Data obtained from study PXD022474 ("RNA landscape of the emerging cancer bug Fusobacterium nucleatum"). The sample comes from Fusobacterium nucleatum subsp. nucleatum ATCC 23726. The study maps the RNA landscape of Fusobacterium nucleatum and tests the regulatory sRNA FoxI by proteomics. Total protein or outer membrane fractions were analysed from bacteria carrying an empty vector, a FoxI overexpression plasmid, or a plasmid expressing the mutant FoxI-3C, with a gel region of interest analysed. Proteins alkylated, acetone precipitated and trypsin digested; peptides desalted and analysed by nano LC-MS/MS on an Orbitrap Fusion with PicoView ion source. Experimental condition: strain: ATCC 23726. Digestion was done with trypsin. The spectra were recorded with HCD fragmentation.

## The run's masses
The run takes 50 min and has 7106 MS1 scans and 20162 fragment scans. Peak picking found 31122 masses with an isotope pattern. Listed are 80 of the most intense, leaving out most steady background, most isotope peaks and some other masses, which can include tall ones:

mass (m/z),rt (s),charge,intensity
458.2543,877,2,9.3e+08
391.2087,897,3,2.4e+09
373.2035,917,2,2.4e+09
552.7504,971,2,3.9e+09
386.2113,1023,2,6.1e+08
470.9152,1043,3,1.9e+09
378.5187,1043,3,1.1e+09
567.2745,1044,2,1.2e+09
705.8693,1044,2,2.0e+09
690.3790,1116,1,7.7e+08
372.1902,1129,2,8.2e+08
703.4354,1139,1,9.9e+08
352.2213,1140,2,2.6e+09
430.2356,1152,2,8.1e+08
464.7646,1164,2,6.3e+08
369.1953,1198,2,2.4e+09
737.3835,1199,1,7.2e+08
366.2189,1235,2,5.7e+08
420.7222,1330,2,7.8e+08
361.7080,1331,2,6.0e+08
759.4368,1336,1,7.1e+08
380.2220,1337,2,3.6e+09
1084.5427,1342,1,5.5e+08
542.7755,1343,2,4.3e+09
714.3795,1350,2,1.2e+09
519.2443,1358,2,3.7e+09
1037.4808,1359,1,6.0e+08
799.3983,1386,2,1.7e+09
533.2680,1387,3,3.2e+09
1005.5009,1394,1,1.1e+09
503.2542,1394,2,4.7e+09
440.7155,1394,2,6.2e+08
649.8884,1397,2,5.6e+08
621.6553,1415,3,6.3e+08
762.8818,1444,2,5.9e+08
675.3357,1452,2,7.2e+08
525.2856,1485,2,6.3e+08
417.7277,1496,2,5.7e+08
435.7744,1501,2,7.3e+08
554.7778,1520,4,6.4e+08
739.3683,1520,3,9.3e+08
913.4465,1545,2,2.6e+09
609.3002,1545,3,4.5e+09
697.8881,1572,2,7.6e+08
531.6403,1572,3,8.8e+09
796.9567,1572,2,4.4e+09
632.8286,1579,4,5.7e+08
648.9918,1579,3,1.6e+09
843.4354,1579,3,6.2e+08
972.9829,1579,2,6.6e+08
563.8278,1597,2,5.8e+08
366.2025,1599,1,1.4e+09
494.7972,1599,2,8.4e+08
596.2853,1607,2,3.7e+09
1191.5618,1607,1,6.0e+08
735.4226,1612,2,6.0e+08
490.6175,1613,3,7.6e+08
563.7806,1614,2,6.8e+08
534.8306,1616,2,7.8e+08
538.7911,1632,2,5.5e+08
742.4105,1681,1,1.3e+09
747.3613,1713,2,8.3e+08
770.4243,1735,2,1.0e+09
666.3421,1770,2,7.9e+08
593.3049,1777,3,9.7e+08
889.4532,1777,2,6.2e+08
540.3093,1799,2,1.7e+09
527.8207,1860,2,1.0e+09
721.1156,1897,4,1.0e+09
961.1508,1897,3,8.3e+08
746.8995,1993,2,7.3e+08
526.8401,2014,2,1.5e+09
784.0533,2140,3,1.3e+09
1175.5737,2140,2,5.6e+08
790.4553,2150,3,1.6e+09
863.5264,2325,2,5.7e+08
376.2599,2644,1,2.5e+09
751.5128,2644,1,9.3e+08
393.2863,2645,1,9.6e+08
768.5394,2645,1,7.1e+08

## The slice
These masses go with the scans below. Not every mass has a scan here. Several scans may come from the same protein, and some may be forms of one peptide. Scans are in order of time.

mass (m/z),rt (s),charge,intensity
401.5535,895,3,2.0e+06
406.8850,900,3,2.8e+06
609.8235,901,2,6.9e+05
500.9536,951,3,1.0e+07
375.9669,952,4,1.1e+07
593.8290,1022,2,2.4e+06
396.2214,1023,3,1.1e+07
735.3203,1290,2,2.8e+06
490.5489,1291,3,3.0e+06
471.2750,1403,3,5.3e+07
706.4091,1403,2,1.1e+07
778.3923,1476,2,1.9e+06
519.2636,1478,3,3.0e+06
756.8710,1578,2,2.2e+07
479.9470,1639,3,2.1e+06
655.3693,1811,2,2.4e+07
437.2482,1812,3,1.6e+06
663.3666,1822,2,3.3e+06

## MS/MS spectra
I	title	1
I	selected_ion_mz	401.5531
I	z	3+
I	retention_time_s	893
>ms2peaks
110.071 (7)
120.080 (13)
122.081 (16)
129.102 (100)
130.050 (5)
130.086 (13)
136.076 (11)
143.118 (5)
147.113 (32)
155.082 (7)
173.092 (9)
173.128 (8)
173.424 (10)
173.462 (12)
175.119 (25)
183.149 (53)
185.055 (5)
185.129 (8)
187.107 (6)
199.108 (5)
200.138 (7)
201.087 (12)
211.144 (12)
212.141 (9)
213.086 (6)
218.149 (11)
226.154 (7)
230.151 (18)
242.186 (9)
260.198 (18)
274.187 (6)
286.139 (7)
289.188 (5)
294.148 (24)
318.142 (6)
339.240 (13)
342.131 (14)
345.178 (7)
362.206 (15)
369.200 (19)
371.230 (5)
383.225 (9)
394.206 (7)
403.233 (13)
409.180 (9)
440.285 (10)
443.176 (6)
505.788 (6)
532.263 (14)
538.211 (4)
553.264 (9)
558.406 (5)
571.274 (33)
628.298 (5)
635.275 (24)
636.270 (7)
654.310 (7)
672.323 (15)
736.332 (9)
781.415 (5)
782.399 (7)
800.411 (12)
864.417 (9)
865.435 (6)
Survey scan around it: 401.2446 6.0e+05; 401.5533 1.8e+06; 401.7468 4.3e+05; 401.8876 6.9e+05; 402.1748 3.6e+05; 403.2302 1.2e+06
Fragment annotation:
y1-H2O 129.102
y1-NH3 130.086
y1 147.113
b2 226.154
y2-CH4SO 230.151
y5-CH4SO++ 286.139
y2 294.148
y5++ 318.142
b3 339.240
y3-CH4SO 345.178
y3 409.180
y4 538.211
y5-CH4SO 571.274
y5 635.275
y6-CH4SO 672.323
y6 736.332
y7 864.417
Top hit: KPIKTPEDM(ox)K
Probability correct: 99%
Other candidates: n/a

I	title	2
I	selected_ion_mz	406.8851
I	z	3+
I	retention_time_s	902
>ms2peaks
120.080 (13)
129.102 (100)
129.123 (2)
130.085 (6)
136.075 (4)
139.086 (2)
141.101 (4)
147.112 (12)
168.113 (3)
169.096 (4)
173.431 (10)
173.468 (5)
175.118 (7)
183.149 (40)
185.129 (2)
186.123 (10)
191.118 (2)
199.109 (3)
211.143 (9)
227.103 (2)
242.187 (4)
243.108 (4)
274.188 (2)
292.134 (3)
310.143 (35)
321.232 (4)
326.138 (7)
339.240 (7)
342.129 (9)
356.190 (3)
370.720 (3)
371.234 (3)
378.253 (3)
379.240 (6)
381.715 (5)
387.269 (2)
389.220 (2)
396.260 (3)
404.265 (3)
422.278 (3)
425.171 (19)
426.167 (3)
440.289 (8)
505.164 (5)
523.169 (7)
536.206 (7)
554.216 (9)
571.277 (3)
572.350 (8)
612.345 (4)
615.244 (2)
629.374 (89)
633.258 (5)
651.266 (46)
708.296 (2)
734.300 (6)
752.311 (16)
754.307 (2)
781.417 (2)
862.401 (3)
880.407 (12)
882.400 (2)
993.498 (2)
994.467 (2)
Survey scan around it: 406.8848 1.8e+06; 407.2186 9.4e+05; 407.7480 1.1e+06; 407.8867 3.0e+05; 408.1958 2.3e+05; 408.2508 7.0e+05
Against scan 1, this peptide measures about 16.00 Da heavier. Shared peaks include that scan's b3 and y1. Shifted by that mass, divided by the ion's charge: that scan's y2 to 310.143, y3 to 425.171, y4 to 554.216, y5 to 651.266, y5++ to 326.138.
Fragment annotation:
y1-H2O 129.102
y1-NH3 130.085
y1 147.112
y2-H2O 292.134
y2 310.143
b3-H2O 321.232
y5++ 326.138
b3 339.240
int PED 342.129
y3 425.171
int PIKT 440.289
int PEDM(diox) 505.164
y4-H2O 536.206
y4 554.216
y5-H2O 633.258
y5 651.266
y6-H2O 734.300
y6 752.311
y7-H2O 862.401
y7 880.407
y8 993.498
Top hit: KPIKTPEDM(diox)K
Probability correct: 90%
Other candidates: n/a

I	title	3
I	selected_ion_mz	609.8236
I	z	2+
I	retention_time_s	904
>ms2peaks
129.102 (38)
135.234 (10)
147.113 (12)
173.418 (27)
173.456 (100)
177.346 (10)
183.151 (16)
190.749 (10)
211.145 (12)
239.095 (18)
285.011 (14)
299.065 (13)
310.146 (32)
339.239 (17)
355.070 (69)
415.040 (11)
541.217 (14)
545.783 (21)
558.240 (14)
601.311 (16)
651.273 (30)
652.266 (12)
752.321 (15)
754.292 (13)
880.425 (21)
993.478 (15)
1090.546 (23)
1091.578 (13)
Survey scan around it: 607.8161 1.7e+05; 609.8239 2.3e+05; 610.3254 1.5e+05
Same neutral mass as scan 2, at another charge and at about the same time. Shared peaks include that scan's b3, y1, y2, y5, y6, y7 and y8.
Fragment annotation:
y1-H2O 129.102
y1 147.113
y2 310.146
b3 339.239
y9++ 545.783
p-NH3++ 601.311
y5 651.273
y6 752.321
y7 880.425
y8 993.478
y9 1090.546
Top hit: KPIKTPEDM(diox)K
Probability correct: 90%
Other candidates: n/a

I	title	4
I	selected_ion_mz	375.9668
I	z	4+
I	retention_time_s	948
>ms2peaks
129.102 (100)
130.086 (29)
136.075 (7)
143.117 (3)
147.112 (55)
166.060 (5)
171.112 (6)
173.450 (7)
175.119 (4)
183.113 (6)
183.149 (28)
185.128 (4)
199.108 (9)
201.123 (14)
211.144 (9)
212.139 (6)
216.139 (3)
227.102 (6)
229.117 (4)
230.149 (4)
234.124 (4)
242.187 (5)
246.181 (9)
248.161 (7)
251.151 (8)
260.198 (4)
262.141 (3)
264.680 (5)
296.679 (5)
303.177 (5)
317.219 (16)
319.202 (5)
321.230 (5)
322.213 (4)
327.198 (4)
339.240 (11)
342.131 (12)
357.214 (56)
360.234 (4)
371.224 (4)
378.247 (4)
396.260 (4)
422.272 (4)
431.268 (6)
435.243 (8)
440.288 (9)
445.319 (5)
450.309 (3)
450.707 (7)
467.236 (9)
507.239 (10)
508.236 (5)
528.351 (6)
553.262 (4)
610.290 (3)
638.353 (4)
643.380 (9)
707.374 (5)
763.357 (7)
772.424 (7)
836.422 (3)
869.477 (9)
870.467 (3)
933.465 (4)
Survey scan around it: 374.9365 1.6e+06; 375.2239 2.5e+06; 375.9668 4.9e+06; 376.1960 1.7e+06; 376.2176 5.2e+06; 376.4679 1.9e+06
Relative to scan 1, this peptide measures about 298.20 Da heavier. Shared peaks include scan 1's b3 and y1. Shifted by that mass, divided by the ion's charge: that scan's y3 to 707.374 (y6 here), y4 to 836.422 (y7 here), y5 to 933.465 (y8 here), y5++ to 467.236 (y8++ here).
Fragment annotation:
y1-H2O 129.102
y1-NH3 130.086
y1 147.112
y2-H2O 242.187
y2 260.198
y5-CH4SO++ 264.680
y5++ 296.679
y3 317.219
b3-H2O 321.230
b3-NH3 322.213
b3 339.240
int PED 342.131
y8-CH4SO++ 435.243
int PIKT 440.288
y4 445.319
b4-NH3 450.309
y8++ 467.236
y5-CH4SO 528.351
y11++ 638.353
y6-CH4SO 643.380
y6 707.374
y7-CH4SO 772.424
y7 836.422
y8-CH4SO 869.477
y8 933.465
Top hit: KPIKTPEDM(ox)KGLK
Probability correct: 99%
Other candidates: n/a

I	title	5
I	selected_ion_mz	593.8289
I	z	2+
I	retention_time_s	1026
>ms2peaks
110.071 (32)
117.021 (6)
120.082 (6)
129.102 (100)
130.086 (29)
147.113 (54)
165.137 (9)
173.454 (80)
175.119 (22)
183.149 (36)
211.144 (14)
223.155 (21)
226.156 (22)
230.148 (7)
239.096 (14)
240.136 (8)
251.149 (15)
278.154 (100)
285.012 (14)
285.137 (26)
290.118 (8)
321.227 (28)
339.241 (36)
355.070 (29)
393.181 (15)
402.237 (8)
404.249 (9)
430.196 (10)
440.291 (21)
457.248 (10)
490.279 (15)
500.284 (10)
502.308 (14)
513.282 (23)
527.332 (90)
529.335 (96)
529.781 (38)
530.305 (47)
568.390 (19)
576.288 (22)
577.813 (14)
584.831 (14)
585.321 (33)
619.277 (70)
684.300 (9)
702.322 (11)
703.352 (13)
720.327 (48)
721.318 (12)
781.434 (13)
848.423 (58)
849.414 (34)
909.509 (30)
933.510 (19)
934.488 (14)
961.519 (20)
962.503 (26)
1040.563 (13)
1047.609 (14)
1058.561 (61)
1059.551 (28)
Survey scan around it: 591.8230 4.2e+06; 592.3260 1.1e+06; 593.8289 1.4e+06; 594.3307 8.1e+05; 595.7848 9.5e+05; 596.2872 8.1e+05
Against scan 1, this peptide measures about 15.99 Da lighter. Recurring here: scan 1's b2, b3 and y1. Moved by the same mass: that scan's y2 to 278.154, y3 to 393.181, y5 to 619.277, y6 to 720.327, y7 to 848.423.
Fragment annotation:
y1-H2O 129.102
y1-NH3 130.086
y1 147.113
int PI-CO 183.149
int PI 211.144
b2 226.156
y2 278.154
b3-H2O 321.227
b3 339.241
y3 393.181
int PIKT 440.291
y9++ 529.781
b5 568.390
p-H2O++ 584.831
p-NH3++ 585.321
y5 619.277
y6-H2O 702.322
y6 720.327
y7 848.423
b8 909.509
y8 961.519
b9 1040.563
y9 1058.561
Top hit: KPIKTPEDMK
Probability correct: 99%
Other candidates: n/a

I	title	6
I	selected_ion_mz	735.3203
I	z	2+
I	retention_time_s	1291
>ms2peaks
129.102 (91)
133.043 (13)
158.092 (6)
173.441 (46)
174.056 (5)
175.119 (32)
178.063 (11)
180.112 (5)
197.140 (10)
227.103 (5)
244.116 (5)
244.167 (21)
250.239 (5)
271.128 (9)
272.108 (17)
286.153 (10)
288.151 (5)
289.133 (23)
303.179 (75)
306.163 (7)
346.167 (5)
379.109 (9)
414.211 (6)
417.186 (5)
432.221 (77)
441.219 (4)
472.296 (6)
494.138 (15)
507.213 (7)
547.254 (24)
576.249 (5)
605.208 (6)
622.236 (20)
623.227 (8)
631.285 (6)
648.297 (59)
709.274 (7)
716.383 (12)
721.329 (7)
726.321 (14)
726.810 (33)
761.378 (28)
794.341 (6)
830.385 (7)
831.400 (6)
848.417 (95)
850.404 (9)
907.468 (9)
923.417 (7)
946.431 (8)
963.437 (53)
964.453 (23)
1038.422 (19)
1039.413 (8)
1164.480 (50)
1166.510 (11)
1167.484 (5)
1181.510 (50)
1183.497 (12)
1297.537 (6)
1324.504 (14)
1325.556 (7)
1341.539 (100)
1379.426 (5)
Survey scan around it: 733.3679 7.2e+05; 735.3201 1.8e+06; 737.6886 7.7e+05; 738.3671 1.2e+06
Fragment annotation:
Imm-C(cam) 133.043
y1-NH3 158.092
y1 175.119
b2-H2O 271.128
b2-NH3 272.108
y2-NH3 286.153
b2 289.133
y2 303.179
int C(cam)W(diox) 379.109
y3-H2O 414.211
y3 432.221
int C(cam)W(diox)D 494.138
y4 547.254
b4-NH3 605.208
b4 622.236
y5 648.297
b5 709.274
p-H2O++ 726.321
p-NH3++ 726.810
y6 761.378
y7-NH3 831.400
y7 848.417
y8 963.437
b8 1038.422
y9-NH3 1164.480
b9 1167.484
y9 1181.510
y10-NH3 1324.504
y10 1341.539
Top hit: KC(cam)W(diox)DSLTDEQR
Probability correct: 90%
Other candidates: n/a

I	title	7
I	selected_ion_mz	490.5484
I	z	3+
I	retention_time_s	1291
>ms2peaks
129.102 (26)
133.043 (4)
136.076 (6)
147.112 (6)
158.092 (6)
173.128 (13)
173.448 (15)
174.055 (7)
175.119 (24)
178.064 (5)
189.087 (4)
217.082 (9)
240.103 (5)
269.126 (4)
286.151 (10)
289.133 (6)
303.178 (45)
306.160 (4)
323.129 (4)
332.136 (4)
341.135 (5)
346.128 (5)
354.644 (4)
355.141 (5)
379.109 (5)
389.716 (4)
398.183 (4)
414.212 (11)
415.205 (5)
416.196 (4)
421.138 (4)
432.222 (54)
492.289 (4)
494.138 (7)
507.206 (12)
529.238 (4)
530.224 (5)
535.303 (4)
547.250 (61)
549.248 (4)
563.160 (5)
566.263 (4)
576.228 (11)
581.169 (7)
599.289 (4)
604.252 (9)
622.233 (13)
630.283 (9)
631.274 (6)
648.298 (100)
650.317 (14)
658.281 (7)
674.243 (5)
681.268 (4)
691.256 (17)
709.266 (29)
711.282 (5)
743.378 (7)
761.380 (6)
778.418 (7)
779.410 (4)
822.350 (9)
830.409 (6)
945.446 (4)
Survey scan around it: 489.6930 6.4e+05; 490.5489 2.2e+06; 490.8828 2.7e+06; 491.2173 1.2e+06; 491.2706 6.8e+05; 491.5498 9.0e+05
Same neutral mass as scan 6, at another charge and at about the same time. Recurring here: that scan's b4, b5, y1, y2, y3, y4, y5 and y6.
Fragment annotation:
Imm-C(cam) 133.043
y1-NH3 158.092
y1 175.119
int TD-CO 189.087
int TD 217.082
y2-NH3 286.151
b2 289.133
y2 303.178
b5-H2O++ 346.128
b5++ 355.141
int C(cam)W(diox) 379.109
y3-H2O 414.212
y7-NH3++ 416.196
int W(diox)DS 421.138
y3 432.222
int C(cam)W(diox)D 494.138
b3 507.206
y4-H2O 529.238
y4-NH3 530.224
y4 547.250
int C(cam)W(diox)DS 581.169
b4 622.233
y5-H2O 630.283
y5-NH3 631.274
y5 648.298
a5 681.268
b5-H2O 691.256
b5 709.266
y6-H2O 743.378
y6 761.380
b6 822.350
y7-H2O 830.409
Top hit: KC(cam)W(diox)DSLTDEQR
Probability correct: 90%
Other candidates: n/a

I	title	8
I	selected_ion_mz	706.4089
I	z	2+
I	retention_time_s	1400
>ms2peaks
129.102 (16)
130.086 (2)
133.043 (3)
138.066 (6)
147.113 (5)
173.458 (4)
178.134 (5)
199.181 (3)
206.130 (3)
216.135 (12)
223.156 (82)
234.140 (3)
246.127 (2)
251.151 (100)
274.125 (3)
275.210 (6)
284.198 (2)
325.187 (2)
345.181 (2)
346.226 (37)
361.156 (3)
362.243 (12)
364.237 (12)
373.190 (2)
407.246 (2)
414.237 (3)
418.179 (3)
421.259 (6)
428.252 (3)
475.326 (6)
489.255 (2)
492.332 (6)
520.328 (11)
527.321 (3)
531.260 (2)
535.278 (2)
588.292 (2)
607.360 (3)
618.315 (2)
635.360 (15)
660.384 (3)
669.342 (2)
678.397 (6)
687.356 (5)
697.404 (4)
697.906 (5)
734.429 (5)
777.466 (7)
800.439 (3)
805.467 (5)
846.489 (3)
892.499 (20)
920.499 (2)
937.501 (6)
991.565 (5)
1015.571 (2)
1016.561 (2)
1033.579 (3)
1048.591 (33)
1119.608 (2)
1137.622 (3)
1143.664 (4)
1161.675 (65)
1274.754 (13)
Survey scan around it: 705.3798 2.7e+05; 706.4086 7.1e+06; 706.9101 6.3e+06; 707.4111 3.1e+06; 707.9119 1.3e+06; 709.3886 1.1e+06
Fragment annotation:
y1-H2O 129.102
y1-NH3 130.086
Imm-C(cam) 133.043
y1 147.113
int SK 216.135
a2 223.156
int C(cam)I-CO 246.127
b2 251.151
int C(cam)I 274.125
y2 275.210
int LLG 284.198
b3-H2O 346.226
int C(cam)IS 361.156
y3 362.243
b3 364.237
int VC(cam)I 373.190
int SAVC(cam) 418.179
b4 421.259
y4 475.326
int C(cam)ISK 489.255
a5 492.332
b5 520.328
b6 607.360
y5 635.360
b7-H2O 660.384
b7 678.397
p-H2O++ 697.404
p-NH3++ 697.906
y6 734.429
b8 777.466
y7 805.467
y8 892.499
b9 937.501
y9 991.565
y10 1048.591
b11-H2O 1119.608
b11 1137.622
y11-H2O 1143.664
y11 1161.675
y12 1274.754
Top hit: HLLGVSAVC(cam)ISKK
Probability correct: 99%
Other candidates: n/a

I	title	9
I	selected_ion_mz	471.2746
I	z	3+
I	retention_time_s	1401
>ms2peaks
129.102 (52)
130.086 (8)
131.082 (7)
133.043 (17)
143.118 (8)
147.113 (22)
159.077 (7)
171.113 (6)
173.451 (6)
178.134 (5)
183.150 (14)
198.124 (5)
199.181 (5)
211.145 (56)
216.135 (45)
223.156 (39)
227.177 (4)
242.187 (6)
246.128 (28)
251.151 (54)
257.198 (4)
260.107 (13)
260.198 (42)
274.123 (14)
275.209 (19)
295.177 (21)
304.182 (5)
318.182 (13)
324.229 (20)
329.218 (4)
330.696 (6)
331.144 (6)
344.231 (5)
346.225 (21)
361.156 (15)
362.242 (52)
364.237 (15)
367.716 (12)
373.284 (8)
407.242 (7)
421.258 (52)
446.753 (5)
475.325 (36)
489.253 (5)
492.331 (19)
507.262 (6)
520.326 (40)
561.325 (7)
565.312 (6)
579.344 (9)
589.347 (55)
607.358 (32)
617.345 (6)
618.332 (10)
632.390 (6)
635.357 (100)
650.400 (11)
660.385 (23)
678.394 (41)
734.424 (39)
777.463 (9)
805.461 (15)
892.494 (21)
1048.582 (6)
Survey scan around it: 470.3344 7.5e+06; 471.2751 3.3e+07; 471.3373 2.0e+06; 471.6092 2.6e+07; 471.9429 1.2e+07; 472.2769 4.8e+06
The same neutral mass as scan 8, in a different charge state and at about the same time. Recurring here: scan 8's y2, y3, y4, y5, y6, y7, y8 and y10.
Fragment annotation:
y1-H2O 129.102
y1-NH3 130.086
int SA-CO 131.082
Imm-C(cam) 133.043
int LG-CO 143.118
y1 147.113
int SA 159.077
int LG 171.113
int SK-H2O 198.124
int LL-CO 199.181
int SK 216.135
a2 223.156
int LL 227.177
int C(cam)I-CO 246.128
b2 251.151
y2-H2O 257.198
int VC(cam) 260.107
int C(cam)I 274.123
y2 275.209
b6-H2O++ 295.177
b6++ 304.182
y5++ 318.182
int ISK 329.218
b7-H2O++ 330.696
int AVC(cam) 331.144
y3-H2O 344.231
b3-H2O 346.225
int C(cam)IS 361.156
y3 362.242
b3 364.237
y6++ 367.716
b4 421.258
y8++ 446.753
y4 475.325
int C(cam)ISK 489.253
a5 492.331
b5 520.326
b6-H2O 589.347
b6 607.358
y5-H2O 617.345
y5-NH3 618.332
y5 635.357
a7 650.400
b7-H2O 660.385
b7 678.394
y6 734.424
b8 777.463
y7 805.461
y8 892.494
y10 1048.582
Top hit: HLLGVSAVC(cam)ISKK
Probability correct: 99%
Other candidates: n/a

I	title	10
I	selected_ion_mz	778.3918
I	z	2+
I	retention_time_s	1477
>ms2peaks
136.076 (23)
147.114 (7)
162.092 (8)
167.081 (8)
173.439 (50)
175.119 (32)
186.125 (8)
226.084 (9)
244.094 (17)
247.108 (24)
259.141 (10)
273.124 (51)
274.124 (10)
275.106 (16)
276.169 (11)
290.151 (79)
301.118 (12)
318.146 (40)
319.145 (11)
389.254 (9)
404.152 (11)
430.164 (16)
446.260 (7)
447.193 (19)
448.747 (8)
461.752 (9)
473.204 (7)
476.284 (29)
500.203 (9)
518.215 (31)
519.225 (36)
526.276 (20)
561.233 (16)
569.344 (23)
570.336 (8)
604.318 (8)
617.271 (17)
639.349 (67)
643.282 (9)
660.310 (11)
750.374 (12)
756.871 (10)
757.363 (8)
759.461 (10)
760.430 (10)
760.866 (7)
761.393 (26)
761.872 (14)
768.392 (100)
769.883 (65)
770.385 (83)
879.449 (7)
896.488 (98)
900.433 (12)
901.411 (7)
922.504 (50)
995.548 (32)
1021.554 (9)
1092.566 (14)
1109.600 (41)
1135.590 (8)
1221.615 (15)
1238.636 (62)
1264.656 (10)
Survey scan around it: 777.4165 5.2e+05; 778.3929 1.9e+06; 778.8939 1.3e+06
Fragment annotation:
Imm-Y 136.076
y1 175.119
int EN-H2O 226.084
int EN 244.094
y2-NH3 259.141
y2 276.169
a2 290.151
b2-NH3 301.118
b2 318.146
y3 389.254
b3-NH3 430.164
b3 447.193
y7++ 448.747
y4 476.284
b4 561.233
y5 639.349
b5-NH3 643.282
b5 660.310
y6-H2O 750.374
y6 768.392
p-NH3++ 769.883
b6-H2O 770.385
y7 896.488
y8 995.548
y9-NH3 1092.566
y9 1109.600
y10-NH3 1221.615
y10 1238.636
Top hit: (+26)-QYENVKEYSLTR
Probability correct: 85%
Other candidates: n/a

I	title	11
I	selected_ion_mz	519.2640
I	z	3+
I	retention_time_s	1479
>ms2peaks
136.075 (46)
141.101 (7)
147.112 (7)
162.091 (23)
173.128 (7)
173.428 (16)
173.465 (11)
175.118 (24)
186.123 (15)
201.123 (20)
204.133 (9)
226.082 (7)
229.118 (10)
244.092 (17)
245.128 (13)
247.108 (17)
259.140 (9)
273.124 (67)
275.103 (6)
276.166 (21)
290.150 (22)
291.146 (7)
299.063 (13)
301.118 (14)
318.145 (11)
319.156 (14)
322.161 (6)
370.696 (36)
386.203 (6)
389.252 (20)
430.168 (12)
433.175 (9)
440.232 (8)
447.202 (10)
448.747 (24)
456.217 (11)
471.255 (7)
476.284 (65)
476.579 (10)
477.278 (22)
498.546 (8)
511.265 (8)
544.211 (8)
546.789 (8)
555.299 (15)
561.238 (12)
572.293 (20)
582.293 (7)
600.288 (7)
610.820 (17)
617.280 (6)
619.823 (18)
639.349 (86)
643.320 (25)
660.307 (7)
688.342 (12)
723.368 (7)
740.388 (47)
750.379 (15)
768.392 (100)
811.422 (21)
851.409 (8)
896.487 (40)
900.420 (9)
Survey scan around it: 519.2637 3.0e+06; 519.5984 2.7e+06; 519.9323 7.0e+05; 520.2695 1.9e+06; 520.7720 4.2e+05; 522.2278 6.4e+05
Same neutral mass as scan 10, at another charge and at about the same time. Shared peaks include scan 10's y1, y2, y3, y4, y5, y6, y7 and y7++.
Fragment annotation:
Imm-Y 136.075
int SL-CO 173.128
y1 175.118
y3-H2O++ 186.123
int SL 201.123
int EN-H2O 226.082
int EN 244.092
y2-NH3 259.140
y2 276.166
a2 290.150
b2-NH3 301.118
b2 318.145
y3 389.252
b3-NH3 430.168
y7-NH3++ 440.232
y7++ 448.747
int ENVK 471.255
y4 476.284
b4-NH3 544.211
y9-NH3++ 546.789
y9++ 555.299
b4 561.238
y10-H2O++ 610.820
y10++ 619.823
y5 639.349
b5 660.307
y6-H2O 750.379
y6 768.392
y7 896.487
b7-NH3 900.420
Top hit: (+26)-QYENVKEYSLTR
Probability correct: 75%
Other candidates: n/a

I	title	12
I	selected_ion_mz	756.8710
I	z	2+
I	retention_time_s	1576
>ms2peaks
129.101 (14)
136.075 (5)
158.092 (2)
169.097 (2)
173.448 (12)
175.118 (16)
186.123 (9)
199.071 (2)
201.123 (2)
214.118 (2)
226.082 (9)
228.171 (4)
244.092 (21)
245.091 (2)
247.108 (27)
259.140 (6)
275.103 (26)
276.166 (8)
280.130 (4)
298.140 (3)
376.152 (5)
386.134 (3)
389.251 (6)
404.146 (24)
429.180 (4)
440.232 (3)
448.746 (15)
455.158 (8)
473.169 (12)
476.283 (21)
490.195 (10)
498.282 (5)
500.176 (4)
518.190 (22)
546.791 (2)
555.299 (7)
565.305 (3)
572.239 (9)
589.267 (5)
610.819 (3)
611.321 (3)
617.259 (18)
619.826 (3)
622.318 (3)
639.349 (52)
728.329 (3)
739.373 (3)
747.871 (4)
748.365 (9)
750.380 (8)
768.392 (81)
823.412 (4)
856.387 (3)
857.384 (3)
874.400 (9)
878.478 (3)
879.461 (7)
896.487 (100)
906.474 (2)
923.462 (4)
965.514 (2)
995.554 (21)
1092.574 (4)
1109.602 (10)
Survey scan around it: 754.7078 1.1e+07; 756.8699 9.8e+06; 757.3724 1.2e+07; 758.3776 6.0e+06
Against scan 10, the neutral mass is about 43.04 Da lighter. Recurring here: that scan's y3, y4, y5, y6, y7, y7++, y8 and y9. Shifted by that mass: that scan's b2 to 275.103, b3 to 404.146, b4 to 518.190, b5 to 617.259.
Fragment annotation:
Imm-Y 136.075
y1-NH3 158.092
y1 175.118
int NV-CO 186.123
int SL 201.123
int NV 214.118
int EN-H2O 226.082
int VK 228.171
int EN 244.092
a2 247.108
y2-NH3 259.140
b2 275.103
y2 276.166
a3 376.152
b3-H2O 386.134
y3 389.251
b3 404.146
y7-NH3++ 440.232
y7++ 448.746
y4 476.283
a4 490.195
y8++ 498.282
b4-H2O 500.176
b4 518.190
y9-NH3++ 546.791
y9++ 555.299
a5 589.267
y10-H2O++ 610.819
y10-H2O++ iso1 611.321
b5 617.259
y10++ 619.826
y5-NH3 622.318
y5 639.349
b6-NH3 728.329
p-H2O++ 747.871
p-NH3++ 748.365
y6-H2O 750.380
y6 768.392
b7-H2O 856.387
b7 874.400
y7-H2O 878.478
y7-NH3 879.461
y7 896.487
y8 995.554
y9-NH3 1092.574
y9 1109.602
Top hit: (pyro)-QYENVKEYSLTR
Probability correct: 99%
Other candidates: n/a

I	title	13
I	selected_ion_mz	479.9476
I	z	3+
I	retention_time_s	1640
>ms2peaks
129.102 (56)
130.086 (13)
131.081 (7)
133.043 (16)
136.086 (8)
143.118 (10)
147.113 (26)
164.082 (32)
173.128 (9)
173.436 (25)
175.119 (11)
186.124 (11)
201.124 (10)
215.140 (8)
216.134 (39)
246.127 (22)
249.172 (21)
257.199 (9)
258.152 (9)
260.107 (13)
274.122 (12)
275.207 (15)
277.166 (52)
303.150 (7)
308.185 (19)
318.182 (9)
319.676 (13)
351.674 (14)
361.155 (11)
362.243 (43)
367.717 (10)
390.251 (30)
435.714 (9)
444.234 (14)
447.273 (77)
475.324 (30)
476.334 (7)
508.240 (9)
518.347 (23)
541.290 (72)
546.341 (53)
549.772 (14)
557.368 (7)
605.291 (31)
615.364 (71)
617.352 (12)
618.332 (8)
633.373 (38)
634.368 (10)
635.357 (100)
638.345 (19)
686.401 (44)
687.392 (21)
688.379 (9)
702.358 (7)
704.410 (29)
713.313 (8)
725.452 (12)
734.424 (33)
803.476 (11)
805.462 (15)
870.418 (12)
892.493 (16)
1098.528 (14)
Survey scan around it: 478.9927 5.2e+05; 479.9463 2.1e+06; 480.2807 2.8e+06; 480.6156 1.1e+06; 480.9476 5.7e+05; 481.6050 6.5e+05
Against scan 8, the neutral mass is about 26.02 Da heavier. Shared peaks include scan 8's y1, y2, y3, y4, y5, y6, y7 and y8. Moved by the same mass: scan 8's b2 to 277.166, b3 to 390.251, b4 to 447.273, b5 to 546.341, b6 to 633.373.
Fragment annotation:
y1-H2O 129.102
y1-NH3 130.086
Imm-C(cam) 133.043
a1 136.086
y1 147.113
b1 164.082
int IS-CO 173.128
int IS 201.124
int SK 216.134
int C(cam)I-CO 246.127
a2 249.172
y2-H2O 257.199
int VC(cam) 260.107
int C(cam)I 274.122
y2 275.207
b2 277.166
b6-H2O++ 308.185
y5++ 318.182
int C(cam)IS 361.155
y3 362.243
y6++ 367.717
b3 390.251
b4 447.273
y4 475.324
a5 518.347
b5 546.341
b6-H2O 615.364
y5-H2O 617.352
y5-NH3 618.332
b6 633.373
y5 635.357
b7-H2O 686.401
b7 704.410
y6 734.424
b8 803.476
y7 805.462
y8 892.493
Top hit: (+26)-HLLGVSAVC(cam)ISKK
Probability correct: 80%
Other candidates: n/a

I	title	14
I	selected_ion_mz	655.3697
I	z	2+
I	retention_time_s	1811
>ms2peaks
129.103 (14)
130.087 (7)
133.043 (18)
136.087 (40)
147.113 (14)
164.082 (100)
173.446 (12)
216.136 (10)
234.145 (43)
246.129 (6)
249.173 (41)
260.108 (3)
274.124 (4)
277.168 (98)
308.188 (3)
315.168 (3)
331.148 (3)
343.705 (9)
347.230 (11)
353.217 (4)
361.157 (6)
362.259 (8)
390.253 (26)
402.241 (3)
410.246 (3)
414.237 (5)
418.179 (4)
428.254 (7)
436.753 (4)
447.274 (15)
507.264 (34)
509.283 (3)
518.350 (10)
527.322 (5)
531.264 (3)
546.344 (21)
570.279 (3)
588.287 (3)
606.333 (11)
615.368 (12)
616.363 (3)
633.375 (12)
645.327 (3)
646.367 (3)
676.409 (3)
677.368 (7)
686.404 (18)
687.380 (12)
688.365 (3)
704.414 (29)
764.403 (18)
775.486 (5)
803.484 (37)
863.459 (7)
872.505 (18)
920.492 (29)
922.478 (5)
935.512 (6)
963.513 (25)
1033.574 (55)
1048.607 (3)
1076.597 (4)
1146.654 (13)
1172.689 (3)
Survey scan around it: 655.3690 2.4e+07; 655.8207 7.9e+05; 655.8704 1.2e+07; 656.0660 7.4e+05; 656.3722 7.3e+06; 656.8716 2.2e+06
Fragment annotation:
y1-H2O 129.103
y1-NH3 130.087
Imm-C(cam) 133.043
a1 136.087
y1 147.113
b1 164.082
y2-H2O 216.136
y2 234.145
int C(cam)I-CO 246.129
a2 249.173
int VC(cam) 260.108
int C(cam)I 274.124
b2 277.168
b6-H2O++ 308.188
int GVSA 315.168
b7-H2O++ 343.705
y3 347.230
int C(cam)IS 361.157
a3 362.259
b3 390.253
b8++ 402.241
int SAVC(cam) 418.179
b4 447.274
y4 507.264
a5 518.350
b5 546.344
y5 606.333
b6-H2O 615.368
b6 633.375
p-H2O++ 646.367
y6 677.368
b7-H2O 686.404
b7 704.414
y7 764.403
a8 775.486
b8 803.484
y8 863.459
y9 920.492
a9 935.512
b9 963.513
y10 1033.574
a10 1048.607
b10 1076.597
y11 1146.654
Top hit: (+26)-HLLGVSAVC(cam)ISK
Probability correct: 85%
Other candidates: n/a

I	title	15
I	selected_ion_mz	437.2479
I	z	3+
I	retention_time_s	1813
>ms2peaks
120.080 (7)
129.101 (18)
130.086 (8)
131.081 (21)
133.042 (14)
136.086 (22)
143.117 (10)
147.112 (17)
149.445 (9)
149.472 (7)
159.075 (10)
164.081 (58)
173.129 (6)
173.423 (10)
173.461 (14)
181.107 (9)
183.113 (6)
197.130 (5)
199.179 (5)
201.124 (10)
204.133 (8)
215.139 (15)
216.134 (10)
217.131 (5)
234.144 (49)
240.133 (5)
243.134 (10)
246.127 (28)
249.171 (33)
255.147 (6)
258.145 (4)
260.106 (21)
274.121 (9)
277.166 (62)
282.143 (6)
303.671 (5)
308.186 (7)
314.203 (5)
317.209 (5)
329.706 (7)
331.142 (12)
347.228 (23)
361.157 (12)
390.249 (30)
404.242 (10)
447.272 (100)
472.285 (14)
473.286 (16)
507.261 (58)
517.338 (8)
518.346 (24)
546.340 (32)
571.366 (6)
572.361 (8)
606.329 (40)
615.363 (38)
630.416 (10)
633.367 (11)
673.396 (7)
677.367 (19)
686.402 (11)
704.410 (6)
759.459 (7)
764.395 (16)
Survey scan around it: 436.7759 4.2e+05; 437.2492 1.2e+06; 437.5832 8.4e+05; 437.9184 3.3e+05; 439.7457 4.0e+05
Same neutral mass as scan 14, in a different charge state and at about the same time. The peaks in common include that scan's b7, y1, y2, y3, y4, y5, y6 and y7.
Fragment annotation:
y1-H2O 129.101
y1-NH3 130.086
int SA-CO 131.081
Imm-C(cam) 133.042
a1 136.086
y1 147.112
int SA 159.075
b1 164.081
int IS-CO 173.129
int IS-H2O 183.113
int IS 201.124
y2-H2O 216.134
y2 234.144
int VSA-H2O 240.133
int C(cam)I-CO 246.127
a2 249.171
int VSA 258.145
int VC(cam) 260.106
int C(cam)I 274.121
b2 277.166
y5++ 303.671
b6-H2O++ 308.186
int AVC(cam) 331.142
y3 347.228
int C(cam)IS 361.157
b3 390.249
b4 447.272
y4 507.261
a5 518.346
b5 546.340
y5 606.329
b6-H2O 615.363
b6 633.367
y6 677.367
b7-H2O 686.402
b7 704.410
y7 764.395
Top hit: (+26)-HLLGVSAVC(cam)ISK
Probability correct: 85%
Other candidates: n/a

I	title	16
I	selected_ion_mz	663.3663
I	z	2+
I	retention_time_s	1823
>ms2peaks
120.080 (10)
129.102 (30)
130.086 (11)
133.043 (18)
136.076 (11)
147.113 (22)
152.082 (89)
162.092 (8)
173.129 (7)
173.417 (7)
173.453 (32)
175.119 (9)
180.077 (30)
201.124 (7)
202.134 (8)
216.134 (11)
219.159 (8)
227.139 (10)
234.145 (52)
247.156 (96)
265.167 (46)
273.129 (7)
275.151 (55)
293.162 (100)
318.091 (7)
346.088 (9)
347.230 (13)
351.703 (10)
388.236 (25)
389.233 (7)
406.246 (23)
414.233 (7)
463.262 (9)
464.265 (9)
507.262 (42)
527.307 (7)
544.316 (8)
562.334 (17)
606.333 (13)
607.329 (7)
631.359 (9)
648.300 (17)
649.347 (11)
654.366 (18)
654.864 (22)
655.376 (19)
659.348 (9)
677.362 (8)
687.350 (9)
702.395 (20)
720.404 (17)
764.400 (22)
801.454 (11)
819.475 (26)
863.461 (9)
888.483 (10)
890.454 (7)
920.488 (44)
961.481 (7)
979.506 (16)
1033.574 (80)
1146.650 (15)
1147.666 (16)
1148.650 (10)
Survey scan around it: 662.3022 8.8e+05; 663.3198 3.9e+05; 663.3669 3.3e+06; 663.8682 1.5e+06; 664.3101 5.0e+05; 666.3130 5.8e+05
Against scan 14, this peptide measures about 15.99 Da heavier. Recurring here: scan 14's y4, y5, y6, y7, y8, y9, y10 and y11. Shifted by that mass: that scan's b1 to 180.077, b2 to 293.162, b3 to 406.246, b4 to 463.262, b5 to 562.334.
Fragment annotation:
y1-H2O 129.102
y1-NH3 130.086
Imm-C(cam) 133.043
y1 147.113
a1 152.082
int IS-CO 173.129
b1 180.077
int IS 201.124
y2-H2O 216.134
y2 234.145
a2 265.167
b2-H2O 275.151
b2 293.162
y3 347.230
b7-H2O++ 351.703
b3-H2O 388.236
b3 406.246
b4 463.262
y4 507.262
b5-H2O 544.316
b5 562.334
y5 606.333
b6-H2O 631.359
p-H2O++ 654.366
p-H2O++ iso1 654.864
y6-H2O 659.348
y6 677.362
b7-H2O 702.395
b7 720.404
y7 764.400
b8-H2O 801.454
b8 819.475
y8 863.461
y9 920.488
b9-H2O 961.481
b9 979.506
y10 1033.574
y11 1146.650
Top hit: (ac)-HLLGVSAVC(cam)ISK
Probability correct: 85%
Other candidates: n/a

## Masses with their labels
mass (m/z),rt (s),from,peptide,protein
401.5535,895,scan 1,KPIKTPEDM(ox)K,"Bacterial extracellular solute-binding protein, family 7 (D5RB53)"
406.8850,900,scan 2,KPIKTPEDM(diox)K,"Bacterial extracellular solute-binding protein, family 7 (D5RB53)"
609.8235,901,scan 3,KPIKTPEDM(diox)K,"Bacterial extracellular solute-binding protein, family 7 (D5RB53)"
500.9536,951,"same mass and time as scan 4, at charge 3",KPIKTPEDM(ox)KGLK,"Bacterial extracellular solute-binding protein, family 7 (D5RB53)"
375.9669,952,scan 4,KPIKTPEDM(ox)KGLK,"Bacterial extracellular solute-binding protein, family 7 (D5RB53)"
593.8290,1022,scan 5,KPIKTPEDMK,"Bacterial extracellular solute-binding protein, family 7 (D5RB53)"
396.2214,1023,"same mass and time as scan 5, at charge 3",KPIKTPEDMK,"Bacterial extracellular solute-binding protein, family 7 (D5RB53)"
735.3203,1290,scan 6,KC(cam)W(diox)DSLTDEQR,"Bacterial extracellular solute-binding protein, family 7 (D5RB53)"
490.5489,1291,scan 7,KC(cam)W(diox)DSLTDEQR,"Bacterial extracellular solute-binding protein, family 7 (D5RB53)"
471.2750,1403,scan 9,HLLGVSAVC(cam)ISKK,"Bacterial extracellular solute-binding protein, family 7 (D5RB53)"
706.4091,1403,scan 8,HLLGVSAVC(cam)ISKK,"Bacterial extracellular solute-binding protein, family 7 (D5RB53)"
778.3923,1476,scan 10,(+26)-QYENVKEYSLTR,"Bacterial extracellular solute-binding protein, family 7 (D5RB53)"
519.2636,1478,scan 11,(+26)-QYENVKEYSLTR (uncertain),"Bacterial extracellular solute-binding protein, family 7 (D5RB53), if the peptide is right"
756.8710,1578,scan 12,(pyro)-QYENVKEYSLTR,"Bacterial extracellular solute-binding protein, family 7 (D5RB53)"
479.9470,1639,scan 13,(+26)-HLLGVSAVC(cam)ISKK (uncertain),"Bacterial extracellular solute-binding protein, family 7 (D5RB53), if the peptide is right"
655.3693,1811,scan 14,(+26)-HLLGVSAVC(cam)ISK,"Bacterial extracellular solute-binding protein, family 7 (D5RB53)"
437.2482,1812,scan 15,(+26)-HLLGVSAVC(cam)ISK,"Bacterial extracellular solute-binding protein, family 7 (D5RB53)"
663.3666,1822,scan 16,(ac)-HLLGVSAVC(cam)ISK,"Bacterial extracellular solute-binding protein, family 7 (D5RB53)"

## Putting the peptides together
- Scans 1, 2, 3, 4, 5, 6, 7, 8, 9, 10, 12, 14, 15 and 16: 6 peptides of Bacterial extracellular solute-binding protein, family 7 (HMPREF0397_0438, D5RB53). These scans cover residues 168-180 and 232-266 of its 347 residues. Scans 11 and 13 may belong here too.